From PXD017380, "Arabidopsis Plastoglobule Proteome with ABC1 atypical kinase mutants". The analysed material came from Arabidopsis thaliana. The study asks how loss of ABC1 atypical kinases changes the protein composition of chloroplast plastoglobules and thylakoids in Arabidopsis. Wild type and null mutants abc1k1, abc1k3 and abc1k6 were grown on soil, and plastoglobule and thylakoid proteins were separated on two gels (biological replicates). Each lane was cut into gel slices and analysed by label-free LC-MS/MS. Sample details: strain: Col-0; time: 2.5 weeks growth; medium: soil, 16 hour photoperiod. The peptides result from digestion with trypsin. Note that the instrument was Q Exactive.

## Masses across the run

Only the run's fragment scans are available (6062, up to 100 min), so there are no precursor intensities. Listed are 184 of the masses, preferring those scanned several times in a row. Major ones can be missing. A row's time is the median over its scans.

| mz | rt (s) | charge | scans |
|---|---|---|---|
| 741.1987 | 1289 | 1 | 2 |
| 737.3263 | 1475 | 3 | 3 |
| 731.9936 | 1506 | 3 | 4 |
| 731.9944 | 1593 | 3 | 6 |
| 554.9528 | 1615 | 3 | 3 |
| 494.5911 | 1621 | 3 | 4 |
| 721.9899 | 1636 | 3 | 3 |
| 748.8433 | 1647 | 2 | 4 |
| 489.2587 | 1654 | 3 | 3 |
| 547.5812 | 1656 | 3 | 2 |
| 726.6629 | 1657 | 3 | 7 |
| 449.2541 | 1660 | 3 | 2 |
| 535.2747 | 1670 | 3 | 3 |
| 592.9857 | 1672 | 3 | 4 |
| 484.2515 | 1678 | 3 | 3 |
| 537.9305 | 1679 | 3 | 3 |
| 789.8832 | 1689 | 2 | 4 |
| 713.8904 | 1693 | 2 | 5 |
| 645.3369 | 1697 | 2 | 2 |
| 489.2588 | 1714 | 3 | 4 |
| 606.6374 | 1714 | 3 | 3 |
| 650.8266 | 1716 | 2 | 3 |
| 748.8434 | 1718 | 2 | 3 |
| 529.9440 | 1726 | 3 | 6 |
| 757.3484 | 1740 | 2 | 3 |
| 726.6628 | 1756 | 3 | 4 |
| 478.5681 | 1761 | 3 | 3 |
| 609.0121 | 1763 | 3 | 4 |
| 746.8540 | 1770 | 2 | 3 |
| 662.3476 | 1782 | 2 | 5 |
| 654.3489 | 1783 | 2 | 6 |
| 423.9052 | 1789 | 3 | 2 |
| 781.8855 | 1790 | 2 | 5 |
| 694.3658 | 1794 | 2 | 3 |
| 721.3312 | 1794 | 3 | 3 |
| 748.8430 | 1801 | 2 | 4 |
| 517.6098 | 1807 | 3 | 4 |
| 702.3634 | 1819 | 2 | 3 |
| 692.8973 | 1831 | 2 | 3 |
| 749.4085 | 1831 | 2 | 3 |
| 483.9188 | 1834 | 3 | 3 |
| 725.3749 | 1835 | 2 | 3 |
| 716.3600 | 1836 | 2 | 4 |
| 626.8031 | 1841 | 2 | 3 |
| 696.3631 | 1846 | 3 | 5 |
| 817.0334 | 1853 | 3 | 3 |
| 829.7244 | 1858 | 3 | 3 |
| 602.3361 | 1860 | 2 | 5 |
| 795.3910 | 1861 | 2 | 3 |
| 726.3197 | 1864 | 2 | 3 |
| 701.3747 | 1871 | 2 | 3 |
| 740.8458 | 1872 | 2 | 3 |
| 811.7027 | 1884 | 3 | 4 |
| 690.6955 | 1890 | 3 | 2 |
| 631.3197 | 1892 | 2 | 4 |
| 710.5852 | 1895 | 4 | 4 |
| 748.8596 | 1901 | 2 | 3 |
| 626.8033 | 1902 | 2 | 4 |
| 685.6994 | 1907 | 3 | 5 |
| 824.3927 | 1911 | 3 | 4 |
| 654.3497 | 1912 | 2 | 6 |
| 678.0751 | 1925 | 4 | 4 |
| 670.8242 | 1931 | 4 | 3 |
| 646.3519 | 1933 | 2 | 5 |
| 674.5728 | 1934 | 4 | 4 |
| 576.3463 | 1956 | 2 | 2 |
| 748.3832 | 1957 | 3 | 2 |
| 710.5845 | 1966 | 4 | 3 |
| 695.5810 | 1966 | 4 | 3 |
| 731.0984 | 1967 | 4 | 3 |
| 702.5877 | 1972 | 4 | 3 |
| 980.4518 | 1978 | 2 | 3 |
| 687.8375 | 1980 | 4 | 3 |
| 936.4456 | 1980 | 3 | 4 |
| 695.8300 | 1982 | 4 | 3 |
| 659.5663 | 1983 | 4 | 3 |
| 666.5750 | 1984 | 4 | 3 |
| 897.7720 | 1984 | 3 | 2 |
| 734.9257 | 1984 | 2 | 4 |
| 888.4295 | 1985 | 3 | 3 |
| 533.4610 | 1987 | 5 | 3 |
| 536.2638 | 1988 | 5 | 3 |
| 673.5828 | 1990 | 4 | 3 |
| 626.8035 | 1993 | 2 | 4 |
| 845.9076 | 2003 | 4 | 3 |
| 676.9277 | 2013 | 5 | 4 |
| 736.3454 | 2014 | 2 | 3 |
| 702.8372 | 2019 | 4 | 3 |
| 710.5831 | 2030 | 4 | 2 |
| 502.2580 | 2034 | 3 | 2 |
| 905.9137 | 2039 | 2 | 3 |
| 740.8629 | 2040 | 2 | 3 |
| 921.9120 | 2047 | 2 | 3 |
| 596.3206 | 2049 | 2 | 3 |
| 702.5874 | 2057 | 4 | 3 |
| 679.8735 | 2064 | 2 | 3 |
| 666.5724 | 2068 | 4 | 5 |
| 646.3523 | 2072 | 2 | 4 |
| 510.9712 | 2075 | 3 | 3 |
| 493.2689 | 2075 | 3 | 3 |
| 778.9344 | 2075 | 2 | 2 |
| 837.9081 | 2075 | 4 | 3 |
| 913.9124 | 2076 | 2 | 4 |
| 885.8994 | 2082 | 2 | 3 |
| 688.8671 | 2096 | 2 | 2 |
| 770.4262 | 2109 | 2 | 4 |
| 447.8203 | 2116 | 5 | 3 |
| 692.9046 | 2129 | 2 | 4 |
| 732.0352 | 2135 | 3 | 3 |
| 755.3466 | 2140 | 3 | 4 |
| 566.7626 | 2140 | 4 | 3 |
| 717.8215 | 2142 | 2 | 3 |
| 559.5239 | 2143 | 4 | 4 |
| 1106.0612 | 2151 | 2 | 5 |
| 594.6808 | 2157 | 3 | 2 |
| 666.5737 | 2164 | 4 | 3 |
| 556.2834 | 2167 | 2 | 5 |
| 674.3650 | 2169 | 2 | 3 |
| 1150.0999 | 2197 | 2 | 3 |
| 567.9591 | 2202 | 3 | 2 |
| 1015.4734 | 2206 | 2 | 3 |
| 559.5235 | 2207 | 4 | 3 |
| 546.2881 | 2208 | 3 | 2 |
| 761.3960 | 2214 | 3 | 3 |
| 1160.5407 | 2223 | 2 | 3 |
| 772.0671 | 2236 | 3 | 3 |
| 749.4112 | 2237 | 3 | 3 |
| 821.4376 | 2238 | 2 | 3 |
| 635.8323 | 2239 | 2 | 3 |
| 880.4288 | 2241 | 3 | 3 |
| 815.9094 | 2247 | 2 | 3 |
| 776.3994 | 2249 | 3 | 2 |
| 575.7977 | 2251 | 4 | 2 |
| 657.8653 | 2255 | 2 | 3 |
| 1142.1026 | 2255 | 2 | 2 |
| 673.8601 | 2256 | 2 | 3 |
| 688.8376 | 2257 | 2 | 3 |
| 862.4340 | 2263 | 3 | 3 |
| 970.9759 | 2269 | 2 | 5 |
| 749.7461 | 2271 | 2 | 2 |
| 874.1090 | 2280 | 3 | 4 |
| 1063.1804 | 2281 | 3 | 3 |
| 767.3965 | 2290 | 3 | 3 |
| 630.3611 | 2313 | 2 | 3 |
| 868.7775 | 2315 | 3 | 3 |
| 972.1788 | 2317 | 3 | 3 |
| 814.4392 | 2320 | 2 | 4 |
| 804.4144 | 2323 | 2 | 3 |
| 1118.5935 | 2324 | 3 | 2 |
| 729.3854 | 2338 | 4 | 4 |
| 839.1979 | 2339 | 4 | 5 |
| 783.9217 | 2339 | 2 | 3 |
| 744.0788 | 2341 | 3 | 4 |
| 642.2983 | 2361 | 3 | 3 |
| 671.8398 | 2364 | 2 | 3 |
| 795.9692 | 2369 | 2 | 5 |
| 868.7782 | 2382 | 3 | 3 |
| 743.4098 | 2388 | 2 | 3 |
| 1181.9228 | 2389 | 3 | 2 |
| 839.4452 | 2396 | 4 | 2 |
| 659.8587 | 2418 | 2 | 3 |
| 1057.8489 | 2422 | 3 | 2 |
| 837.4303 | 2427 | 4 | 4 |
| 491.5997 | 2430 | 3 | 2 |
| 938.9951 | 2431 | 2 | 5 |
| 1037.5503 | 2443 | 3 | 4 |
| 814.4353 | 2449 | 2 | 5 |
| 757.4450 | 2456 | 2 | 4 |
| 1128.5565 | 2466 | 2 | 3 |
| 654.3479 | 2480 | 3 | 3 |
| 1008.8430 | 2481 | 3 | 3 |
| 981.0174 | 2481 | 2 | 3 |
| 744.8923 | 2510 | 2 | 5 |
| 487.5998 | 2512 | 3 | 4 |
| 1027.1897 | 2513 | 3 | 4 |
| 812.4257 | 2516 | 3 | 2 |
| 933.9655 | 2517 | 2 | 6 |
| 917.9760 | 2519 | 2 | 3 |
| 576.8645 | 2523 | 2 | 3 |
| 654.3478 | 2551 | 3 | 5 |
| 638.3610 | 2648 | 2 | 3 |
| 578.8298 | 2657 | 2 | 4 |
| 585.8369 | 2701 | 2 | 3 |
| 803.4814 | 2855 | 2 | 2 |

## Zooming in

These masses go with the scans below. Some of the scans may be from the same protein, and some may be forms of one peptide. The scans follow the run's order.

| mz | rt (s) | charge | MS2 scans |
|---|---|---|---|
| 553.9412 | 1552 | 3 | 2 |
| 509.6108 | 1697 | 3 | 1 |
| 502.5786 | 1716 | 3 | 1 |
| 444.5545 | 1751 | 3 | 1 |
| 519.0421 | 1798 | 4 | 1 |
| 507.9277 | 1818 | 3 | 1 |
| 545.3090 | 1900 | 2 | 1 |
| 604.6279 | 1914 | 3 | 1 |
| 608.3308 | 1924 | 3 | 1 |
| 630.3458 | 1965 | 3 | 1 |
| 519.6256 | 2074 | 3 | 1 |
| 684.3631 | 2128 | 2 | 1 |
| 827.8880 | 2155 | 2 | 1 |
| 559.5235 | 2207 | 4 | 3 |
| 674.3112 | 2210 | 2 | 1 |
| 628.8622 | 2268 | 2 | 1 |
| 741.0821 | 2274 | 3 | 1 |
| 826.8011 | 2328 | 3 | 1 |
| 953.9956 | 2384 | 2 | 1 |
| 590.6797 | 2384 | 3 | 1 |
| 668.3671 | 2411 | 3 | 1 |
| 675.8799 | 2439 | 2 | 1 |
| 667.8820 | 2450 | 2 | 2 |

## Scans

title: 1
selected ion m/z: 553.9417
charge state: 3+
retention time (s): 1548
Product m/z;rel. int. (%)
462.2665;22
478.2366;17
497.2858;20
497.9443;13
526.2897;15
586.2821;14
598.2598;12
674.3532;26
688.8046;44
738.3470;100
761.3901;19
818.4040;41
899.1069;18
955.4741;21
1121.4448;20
Peak assignments:
ion	m/z
y4	462.27
y9(2+)	478.24
y11-18(2+)	598.26
y6	674.35
y12(2+)	688.80
y13(2+)	738.35
y7	761.39
y8	818.40
y9	955.47
Proposed peptide: AIVYEEHGSPDSVTR
ID confidence: high
Next best: -
From: Enoyl-[acyl-carrier-protein] reductase, mitochondrial (At3g45770, Q8LCU7)

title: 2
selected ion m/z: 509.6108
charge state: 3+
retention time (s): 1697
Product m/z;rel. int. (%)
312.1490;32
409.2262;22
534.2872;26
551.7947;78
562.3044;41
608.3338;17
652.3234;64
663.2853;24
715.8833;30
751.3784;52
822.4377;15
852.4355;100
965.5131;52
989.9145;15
Peak assignments:
ion	m/z
y3	409.23
y9(2+)	551.79
b5	562.30
y10(2+)	608.33
y5	652.32
y6	751.38
y7	852.44
y8	965.51
Proposed peptide: PDVLHLTVNEHPR
ID confidence: high
Next best: -
From: Nitrilase 1 (NIT1, P32961)

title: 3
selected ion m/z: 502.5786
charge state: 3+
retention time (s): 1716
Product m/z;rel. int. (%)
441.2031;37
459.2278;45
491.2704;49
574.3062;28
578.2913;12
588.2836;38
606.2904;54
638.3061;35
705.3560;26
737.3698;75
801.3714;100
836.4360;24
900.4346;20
Peak assignments:
ion	m/z
b4-18	441.20
b4	459.23
y4	491.27
y5-64	574.31
b5-18	588.28
b5	606.29
y5	638.31
b6	705.36
y6-64	737.37
y6	801.37
y7-64	836.44
y7	900.43
Proposed peptide: KDNTFVYM(+15.99)C(+71.04)GLK
ID confidence: low
Next best: -
From: Ferredoxin--NADP reductase, leaf isozyme 1, chloroplastic (LFNR1, Q9FKW6) (or a close relative), if the peptide is right

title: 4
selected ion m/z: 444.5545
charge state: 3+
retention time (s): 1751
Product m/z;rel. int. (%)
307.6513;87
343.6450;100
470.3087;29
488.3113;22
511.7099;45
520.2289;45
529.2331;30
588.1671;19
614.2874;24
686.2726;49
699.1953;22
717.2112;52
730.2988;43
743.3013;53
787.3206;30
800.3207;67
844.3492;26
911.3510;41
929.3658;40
Peak assignments: none made
Proposed peptide: not identified

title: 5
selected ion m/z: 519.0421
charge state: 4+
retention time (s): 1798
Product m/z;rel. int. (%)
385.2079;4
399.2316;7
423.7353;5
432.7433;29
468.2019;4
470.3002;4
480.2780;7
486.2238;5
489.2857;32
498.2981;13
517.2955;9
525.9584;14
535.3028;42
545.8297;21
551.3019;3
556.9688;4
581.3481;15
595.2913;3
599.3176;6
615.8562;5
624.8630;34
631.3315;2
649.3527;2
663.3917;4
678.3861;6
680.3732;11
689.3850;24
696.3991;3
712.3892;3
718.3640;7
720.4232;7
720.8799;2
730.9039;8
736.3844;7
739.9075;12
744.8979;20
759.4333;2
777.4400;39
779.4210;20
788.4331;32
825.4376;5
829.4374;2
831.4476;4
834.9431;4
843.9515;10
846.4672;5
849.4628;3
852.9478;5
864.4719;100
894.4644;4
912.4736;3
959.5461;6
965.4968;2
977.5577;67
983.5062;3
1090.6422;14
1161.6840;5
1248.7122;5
Peak assignments:
ion	m/z
y9-18(2+)	423.74
y9(2+)	432.74
a5	470.30
b5-18	480.28
internal PTESA	486.22
y10(2+)	489.29
b5	498.30
y16(3+)	525.96
y5	535.30
y11(2+)	545.83
y12(2+)	581.35
y13-18(2+)	615.86
y13(2+)	624.86
y6	663.39
b7-18	678.39
y14-18(2+)	680.37
y14(2+)	689.39
b7	696.40
y7	720.42
y15-18(2+)	730.90
y15(2+)	739.91
y8	777.44
y16-18(2+)	779.42
y16(2+)	788.43
b8	825.44
y17-18(2+)	843.95
y9-18	846.47
y17(2+)	852.95
y9	864.47
b9-18	894.46
b9	912.47
y10-18	959.55
b10-18	965.50
y10	977.56
b10	983.51
y11	1090.64
y12	1161.68
y13	1248.71
Proposed peptide: VIGVEPTESAILSGGKPGPHK
ID confidence: high
Next best: -
From: Cysteine synthase, chloroplastic/chromoplastic (OASB, P47999)

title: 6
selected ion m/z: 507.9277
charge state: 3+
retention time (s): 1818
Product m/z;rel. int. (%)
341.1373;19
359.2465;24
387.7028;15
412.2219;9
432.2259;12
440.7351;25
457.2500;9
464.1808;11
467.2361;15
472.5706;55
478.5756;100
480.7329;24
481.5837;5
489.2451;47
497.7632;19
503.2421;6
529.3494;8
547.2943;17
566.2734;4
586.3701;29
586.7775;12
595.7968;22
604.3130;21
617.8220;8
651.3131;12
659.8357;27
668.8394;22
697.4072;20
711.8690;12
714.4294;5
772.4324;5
Peak assignments: none made
Proposed peptide: unassigned

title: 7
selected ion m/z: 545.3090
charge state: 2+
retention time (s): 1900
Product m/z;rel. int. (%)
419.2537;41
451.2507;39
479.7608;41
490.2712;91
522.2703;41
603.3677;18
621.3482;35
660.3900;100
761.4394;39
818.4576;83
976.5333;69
Peak assignments:
ion	m/z
y9-18(2+)	451.25
y10-18(2+)	479.76
y5	603.37
y6	660.39
y7	761.44
y8	818.46
y10	976.53
Proposed peptide: LGTGTGIAPFR
ID confidence: high
Next best: -
From: Ferredoxin--NADP reductase, leaf isozyme 1, chloroplastic (LFNR1, Q9FKW6)

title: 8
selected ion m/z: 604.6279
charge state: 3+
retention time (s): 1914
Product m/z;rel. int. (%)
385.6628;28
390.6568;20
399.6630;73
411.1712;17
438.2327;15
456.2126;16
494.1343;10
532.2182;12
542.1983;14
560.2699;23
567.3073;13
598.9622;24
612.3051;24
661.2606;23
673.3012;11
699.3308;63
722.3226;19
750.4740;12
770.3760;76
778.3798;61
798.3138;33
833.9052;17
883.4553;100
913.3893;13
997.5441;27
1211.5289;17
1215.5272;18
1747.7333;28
Peak assignments:
ion	m/z
b7-18(2+)	399.66
b4-18	411.17
y4	438.23
b8-18(2+)	456.21
y11(2+)	567.31
p-17(3+)	598.96
y6	612.31
b6-18	661.26
y7	699.33
y8	770.38
y15(2+)	778.38
b7-18	798.31
y16-17(2+)	833.91
y9	883.46
Proposed peptide: QQGDYSHILASSSSFGK
ID confidence: fairly high
Next best: -
From: Electron transfer flavoprotein subunit alpha, mitochondrial (ETFA, Q9C6I6)

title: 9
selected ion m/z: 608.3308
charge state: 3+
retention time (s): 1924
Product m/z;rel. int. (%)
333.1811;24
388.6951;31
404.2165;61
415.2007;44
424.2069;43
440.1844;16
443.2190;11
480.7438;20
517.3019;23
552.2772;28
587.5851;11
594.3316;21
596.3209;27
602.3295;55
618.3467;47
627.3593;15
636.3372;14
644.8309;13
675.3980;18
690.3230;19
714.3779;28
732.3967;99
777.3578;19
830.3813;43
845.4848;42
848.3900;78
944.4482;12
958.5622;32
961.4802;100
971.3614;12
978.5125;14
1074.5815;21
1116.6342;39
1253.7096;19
Peak assignments:
ion	m/z
y3	333.18
b7-18(2+)	388.70
y4	404.22
b8-18(2+)	424.21
b4-17	440.18
b9-18(2+)	480.74
y5	517.30
b5-18	552.28
p-18(3+)	602.33
y6	618.35
y12(2+)	627.36
b12-18(2+)	644.83
b6-17	690.32
y7-18	714.38
y7	732.40
b7-17	777.36
y8	845.48
b8-17	848.39
y9	958.56
b9-17	961.48
b9	978.51
b10-17	1074.58
y11	1116.63
y12	1253.71
Proposed peptide: QAEQIHSAIINTIAEGK
ID confidence: high
Next best: -
From: Isocitrate dehydrogenase [NAD] catalytic subunit 5, mitochondrial (IDH5, Q945K7) (or a close relative)

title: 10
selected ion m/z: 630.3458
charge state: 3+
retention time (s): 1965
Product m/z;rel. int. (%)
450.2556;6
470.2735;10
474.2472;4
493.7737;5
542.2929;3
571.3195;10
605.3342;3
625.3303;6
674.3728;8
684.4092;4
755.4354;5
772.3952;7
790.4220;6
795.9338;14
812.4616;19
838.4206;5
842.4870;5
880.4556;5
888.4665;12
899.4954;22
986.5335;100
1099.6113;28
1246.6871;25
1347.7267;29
Peak assignments:
ion	m/z
y9(2+)	450.26
y4	470.27
y10(2+)	493.77
b6	542.29
y5	571.32
b7-18	625.33
y13(2+)	674.37
y6	684.41
y7	755.44
b8-18	772.40
b8	790.42
y16(2+)	795.93
y8	812.46
y18(2+)	888.47
y9	899.50
y10	986.53
y11	1099.61
y12	1246.69
y13	1347.73
Proposed peptide: IGQSGVTFISSGALTHSVK
ID confidence: high
Next best: -
From: Nicotinate-nucleotide pyrophosphorylase [carboxylating], chloroplastic (QPT, Q9ZU32)

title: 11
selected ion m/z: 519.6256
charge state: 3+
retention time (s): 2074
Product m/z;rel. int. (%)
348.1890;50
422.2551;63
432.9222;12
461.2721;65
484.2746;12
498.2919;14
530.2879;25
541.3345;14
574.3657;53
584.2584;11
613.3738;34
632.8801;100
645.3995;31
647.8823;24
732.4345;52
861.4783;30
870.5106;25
Against scan 5, the neutral mass is about 516.28 Da lighter. Shared peaks include that scan's b5. Moved by the same mass: that scan's y9 to 348.19 (y4 here), y10 to 461.27 (y5 here), y11 to 574.37 (y6 here), y12 to 645.40 (y7 here), y13 to 732.43 (y8 here).
Peak assignments:
ion	m/z
y4	348.19
y5	461.27
b5	498.29
y11(2+)	530.29
y6	574.37
y7	645.40
y8	732.43
y9	861.48
Proposed peptide: VIGVEPTESAILSGGK
ID confidence: fairly high
Next best: -
From: Cysteine synthase, chloroplastic/chromoplastic (OASB, P47999)

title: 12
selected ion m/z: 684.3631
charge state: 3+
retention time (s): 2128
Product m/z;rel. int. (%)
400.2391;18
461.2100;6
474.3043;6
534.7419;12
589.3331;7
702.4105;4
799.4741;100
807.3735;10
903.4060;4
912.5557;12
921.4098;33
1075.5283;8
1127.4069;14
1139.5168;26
Peak assignments:
ion	m/z
y7(2+)	400.24
b10(2+)	461.21
y4	474.30
b11(2+)	534.74
y5	589.33
y6	702.41
y7	799.47
b9	807.37
b10-18	903.41
y8	912.56
b10	921.41
b12	1139.52
Proposed peptide: KGSGM(+15.99)SSGVNFAIPIDTVVR
ID confidence: fairly high
Next best: -
From: Protease Do-like 5, chloroplastic (DEGP5, Q9SEL7)

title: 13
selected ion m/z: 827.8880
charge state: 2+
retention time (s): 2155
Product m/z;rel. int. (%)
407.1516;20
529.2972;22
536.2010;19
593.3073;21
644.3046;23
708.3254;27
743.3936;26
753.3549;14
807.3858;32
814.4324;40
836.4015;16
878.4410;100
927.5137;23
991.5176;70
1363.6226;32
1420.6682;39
Peak assignments:
ion	m/z
b4	407.15
y5-64	529.30
b5	536.20
y5	593.31
y6	708.33
y7-64	743.39
y7	807.39
y8-64	814.43
y8	878.44
y9-64	927.51
y9	991.52
y12	1363.62
y13	1420.67
Proposed peptide: SFGDEQLAVDM(+15.99)LADK
ID confidence: high
Next best: -
From: Sedoheptulose-1,7-bisphosphatase, chloroplastic (At3g55800, P46283)

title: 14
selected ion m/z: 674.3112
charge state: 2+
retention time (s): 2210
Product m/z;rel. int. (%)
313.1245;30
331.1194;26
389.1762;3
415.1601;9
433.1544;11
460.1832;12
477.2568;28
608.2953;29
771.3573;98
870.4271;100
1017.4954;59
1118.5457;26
Peak assignments:
ion	m/z
b4-18	460.18
y4	477.26
y5	608.30
y6	771.36
y7	870.43
y8	1017.50
y9	1118.55
Proposed peptide: DNTFVYMC(+57.02)GLK
ID confidence: high
Next best: -
From: Ferredoxin--NADP reductase, leaf isozyme 1, chloroplastic (LFNR1, Q9FKW6) (or a close relative)

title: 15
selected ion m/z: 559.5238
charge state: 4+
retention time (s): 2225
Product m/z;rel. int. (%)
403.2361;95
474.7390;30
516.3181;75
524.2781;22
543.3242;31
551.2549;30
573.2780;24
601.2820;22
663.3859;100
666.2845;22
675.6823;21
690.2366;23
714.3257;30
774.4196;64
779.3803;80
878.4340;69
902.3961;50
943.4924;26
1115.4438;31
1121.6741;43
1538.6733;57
Peak assignments: none made
Proposed peptide: no peptide assigned

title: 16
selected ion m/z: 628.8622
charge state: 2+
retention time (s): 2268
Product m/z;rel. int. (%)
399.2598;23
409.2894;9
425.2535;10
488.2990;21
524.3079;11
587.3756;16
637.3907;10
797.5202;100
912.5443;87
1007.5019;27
Peak assignments:
ion	m/z
y7(2+)	399.26
y4	488.30
y5	587.38
y7	797.52
y8	912.54
Proposed peptide: GSSIDPLVVLEK
ID confidence: fairly high
Next best: -
From: Probable protein phosphatase 2C 80 (At5g66720, Q9LVQ8)

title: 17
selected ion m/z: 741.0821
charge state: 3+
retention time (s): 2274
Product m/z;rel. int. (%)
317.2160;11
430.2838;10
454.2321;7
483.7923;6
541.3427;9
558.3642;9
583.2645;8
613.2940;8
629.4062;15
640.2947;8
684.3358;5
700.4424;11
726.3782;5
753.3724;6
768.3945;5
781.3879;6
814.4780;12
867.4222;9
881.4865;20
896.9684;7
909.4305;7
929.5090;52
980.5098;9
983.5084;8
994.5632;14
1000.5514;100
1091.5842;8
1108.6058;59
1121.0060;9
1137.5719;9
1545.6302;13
Peak assignments:
ion	m/z
y3	317.22
internal PEAGV	454.23
y5-17	541.34
y5	558.36
y6	629.41
y7	700.44
y8	814.48
b9	881.49
y9	929.51
y10-17	983.51
b10	994.56
y10	1000.55
b11-17	1091.58
b11	1108.61
Proposed peptide: IKPEAGVEGLNIADNAAQLIGK
ID confidence: fairly high
Next best: -
From: Cysteine synthase, chloroplastic/chromoplastic (OASB, P47999)

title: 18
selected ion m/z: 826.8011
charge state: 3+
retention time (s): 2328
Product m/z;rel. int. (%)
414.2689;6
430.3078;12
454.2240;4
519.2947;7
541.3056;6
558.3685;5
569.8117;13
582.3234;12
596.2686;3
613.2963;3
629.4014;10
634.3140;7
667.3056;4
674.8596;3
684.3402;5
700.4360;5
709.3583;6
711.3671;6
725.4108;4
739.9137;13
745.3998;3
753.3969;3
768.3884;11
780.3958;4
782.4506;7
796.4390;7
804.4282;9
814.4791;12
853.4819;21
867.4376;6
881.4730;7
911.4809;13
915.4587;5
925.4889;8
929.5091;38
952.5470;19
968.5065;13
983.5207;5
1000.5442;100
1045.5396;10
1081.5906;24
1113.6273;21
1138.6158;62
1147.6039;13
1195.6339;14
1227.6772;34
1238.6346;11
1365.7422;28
Against scan 17, this peptide measures about 257.16 Da heavier. The peaks in common include scan 17's y5, y6, y7, y8, y9 and y10. Shifted by that mass: that scan's b11 to 1365.74 (b14 here).
Peak assignments:
ion	m/z
y4	430.31
b11(2+)	541.31
y5	558.37
b12(2+)	569.81
y6	629.40
b14-17(2+)	674.86
y7	700.44
b7	725.41
b15(2+)	739.91
y8	814.48
b9	853.48
b19(2+)	925.49
y9	929.51
b10	952.55
y10-17	983.52
y10	1000.54
b11	1081.59
y11	1113.63
b12	1138.62
y12	1227.68
b14	1365.74
Proposed peptide: AVSIKPEAGVEGLNIADNAAQLIGK
ID confidence: fairly high
Next best: -
From: Cysteine synthase, chloroplastic/chromoplastic (OASB, P47999)

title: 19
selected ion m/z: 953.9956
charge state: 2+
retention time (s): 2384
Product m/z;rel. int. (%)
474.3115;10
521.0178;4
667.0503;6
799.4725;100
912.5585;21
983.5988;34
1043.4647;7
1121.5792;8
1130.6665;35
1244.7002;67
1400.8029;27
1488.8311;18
Relative to scan 12, this peptide measures about 144.09 Da lighter. The peaks in common include that scan's y4, y7 and y8.
Peak assignments:
ion	m/z
y4	474.31
y7	799.47
y8	912.56
y9	983.60
y10	1130.67
y11	1244.70
y13	1400.80
Proposed peptide: GSGMSSGVNFAIPIDTVVR
ID confidence: fairly high
Next best: -
From: Protease Do-like 5, chloroplastic (DEGP5, Q9SEL7)

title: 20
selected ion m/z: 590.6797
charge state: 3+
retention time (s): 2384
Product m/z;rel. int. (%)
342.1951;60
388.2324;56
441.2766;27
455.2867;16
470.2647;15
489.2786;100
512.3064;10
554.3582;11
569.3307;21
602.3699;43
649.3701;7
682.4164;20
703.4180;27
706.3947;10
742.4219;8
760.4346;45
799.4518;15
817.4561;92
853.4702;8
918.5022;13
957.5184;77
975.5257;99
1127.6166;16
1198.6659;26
Peak assignments:
ion	m/z
y4	388.23
b4	455.29
y5	489.28
b5	554.36
y6	602.37
y15-18(2+)	649.37
b7	682.42
y7	703.42
y16-17(2+)	706.39
y8-18	742.42
y8	760.43
y9-18	799.45
y9	817.46
y10	918.50
y11-18	957.52
y11	975.53
y13-18	1127.62
y14-18	1198.67
Proposed peptide: IDILVAGIGTGGTITGVGR
ID confidence: high
Next best: -
From: Cysteine synthase, chloroplastic/chromoplastic (OASB, P47999)

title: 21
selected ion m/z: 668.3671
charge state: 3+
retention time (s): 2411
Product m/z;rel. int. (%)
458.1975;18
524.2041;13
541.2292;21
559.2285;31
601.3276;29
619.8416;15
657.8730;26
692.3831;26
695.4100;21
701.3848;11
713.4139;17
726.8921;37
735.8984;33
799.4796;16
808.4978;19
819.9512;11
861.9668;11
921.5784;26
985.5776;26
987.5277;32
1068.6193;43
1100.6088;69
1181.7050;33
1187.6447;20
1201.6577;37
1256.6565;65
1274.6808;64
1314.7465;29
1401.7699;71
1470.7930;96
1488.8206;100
Peak assignments: none made
Proposed peptide: no reliable match

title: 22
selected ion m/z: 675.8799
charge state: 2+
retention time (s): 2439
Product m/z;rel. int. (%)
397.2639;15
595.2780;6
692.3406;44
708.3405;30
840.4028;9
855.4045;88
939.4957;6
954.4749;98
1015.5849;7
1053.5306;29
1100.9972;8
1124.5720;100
Peak assignments:
ion	m/z
y5	595.28
y6	708.34
y7	855.40
y8	954.47
y9	1053.53
y10	1124.57
Proposed peptide: LIAVVFP(+15.99)SFGER
ID confidence: medium
Next best: -
From: Cysteine synthase, chloroplastic/chromoplastic (OASB, P47999) (or a close relative), if the peptide is right

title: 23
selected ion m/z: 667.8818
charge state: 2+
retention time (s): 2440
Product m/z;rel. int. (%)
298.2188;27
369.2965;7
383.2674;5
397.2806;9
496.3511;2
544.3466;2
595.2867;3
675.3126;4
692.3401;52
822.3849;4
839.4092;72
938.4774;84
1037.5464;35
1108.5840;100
Peak assignments:
ion	m/z
internal IAVV	383.27
b4	397.28
b5	496.35
y5	595.29
y6-17	675.31
y6	692.34
y7-17	822.38
y7	839.41
y8	938.48
y9	1037.55
y10	1108.58
Proposed peptide: LIAVVFPSFGER
ID confidence: high
Next best: -
From: Cysteine synthase, chloroplastic/chromoplastic (OASB, P47999) (or a close relative)

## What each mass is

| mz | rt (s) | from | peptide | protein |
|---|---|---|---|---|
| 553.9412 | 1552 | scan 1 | AIVYEEHGSPDSVTR | At3g45770 |
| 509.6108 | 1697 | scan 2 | PDVLHLTVNEHPR | NIT1 |
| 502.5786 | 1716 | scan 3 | KDNTFVYM(+15.99)C(+71.04)GLK (only a guess) | LFNR1 (or a close relative), if the peptide is right |
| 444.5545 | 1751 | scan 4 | unknown | - |
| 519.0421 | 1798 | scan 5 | VIGVEPTESAILSGGKPGPHK | OASB |
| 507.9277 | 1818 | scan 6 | unknown | - |
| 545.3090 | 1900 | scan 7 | LGTGTGIAPFR | LFNR1 |
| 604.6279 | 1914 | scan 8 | QQGDYSHILASSSSFGK | ETFA |
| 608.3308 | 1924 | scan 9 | QAEQIHSAIINTIAEGK | IDH5 (or a close relative) |
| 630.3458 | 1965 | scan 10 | IGQSGVTFISSGALTHSVK | QPT |
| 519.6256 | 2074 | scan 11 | VIGVEPTESAILSGGK | OASB |
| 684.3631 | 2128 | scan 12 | KGSGM(+15.99)SSGVNFAIPIDTVVR | DEGP5 |
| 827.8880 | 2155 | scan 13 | SFGDEQLAVDM(+15.99)LADK | At3g55800 |
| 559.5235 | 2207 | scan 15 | unknown | - |
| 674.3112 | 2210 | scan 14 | DNTFVYMC(+57.02)GLK | LFNR1 (or a close relative) |
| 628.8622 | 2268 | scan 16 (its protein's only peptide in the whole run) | GSSIDPLVVLEK | At5g66720 (rests on one peptide) |
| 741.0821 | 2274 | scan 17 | IKPEAGVEGLNIADNAAQLIGK | OASB |
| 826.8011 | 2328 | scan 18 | AVSIKPEAGVEGLNIADNAAQLIGK | OASB |
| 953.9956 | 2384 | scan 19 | GSGMSSGVNFAIPIDTVVR | DEGP5 |
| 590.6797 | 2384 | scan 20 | IDILVAGIGTGGTITGVGR | OASB |
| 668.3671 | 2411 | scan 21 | unknown | - |
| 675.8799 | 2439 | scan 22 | LIAVVFP(+15.99)SFGER (uncertain) | OASB (or a close relative), if the peptide is right |
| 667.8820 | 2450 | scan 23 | LIAVVFPSFGER | OASB (or a close relative) |

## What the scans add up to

- Scans 5, 11, 17, 18, 20 and 23: 6 peptides of Cysteine synthase, chloroplastic/chromoplastic (OASB, P47999). These scans cover residues 61-85, 243-261, 272-292 and 360-371 of its 392 residues. 1 of the peptides could also come from a close relative. Scan 22 may belong here too.
- Scans 7 and 14: 2 peptides of Ferredoxin--NADP reductase, leaf isozyme 1, chloroplastic (LFNR1, Q9FKW6). These scans cover residues 214-224 and 311-321 of its 360 residues. 1 of the peptides could also come from a close relative. Scan 3 may belong here too.
- Scans 12 and 19: 2 peptides of Protease Do-like 5, chloroplastic (DEGP5, Q9SEL7). These scans cover residues 288-307 of its 323 residues.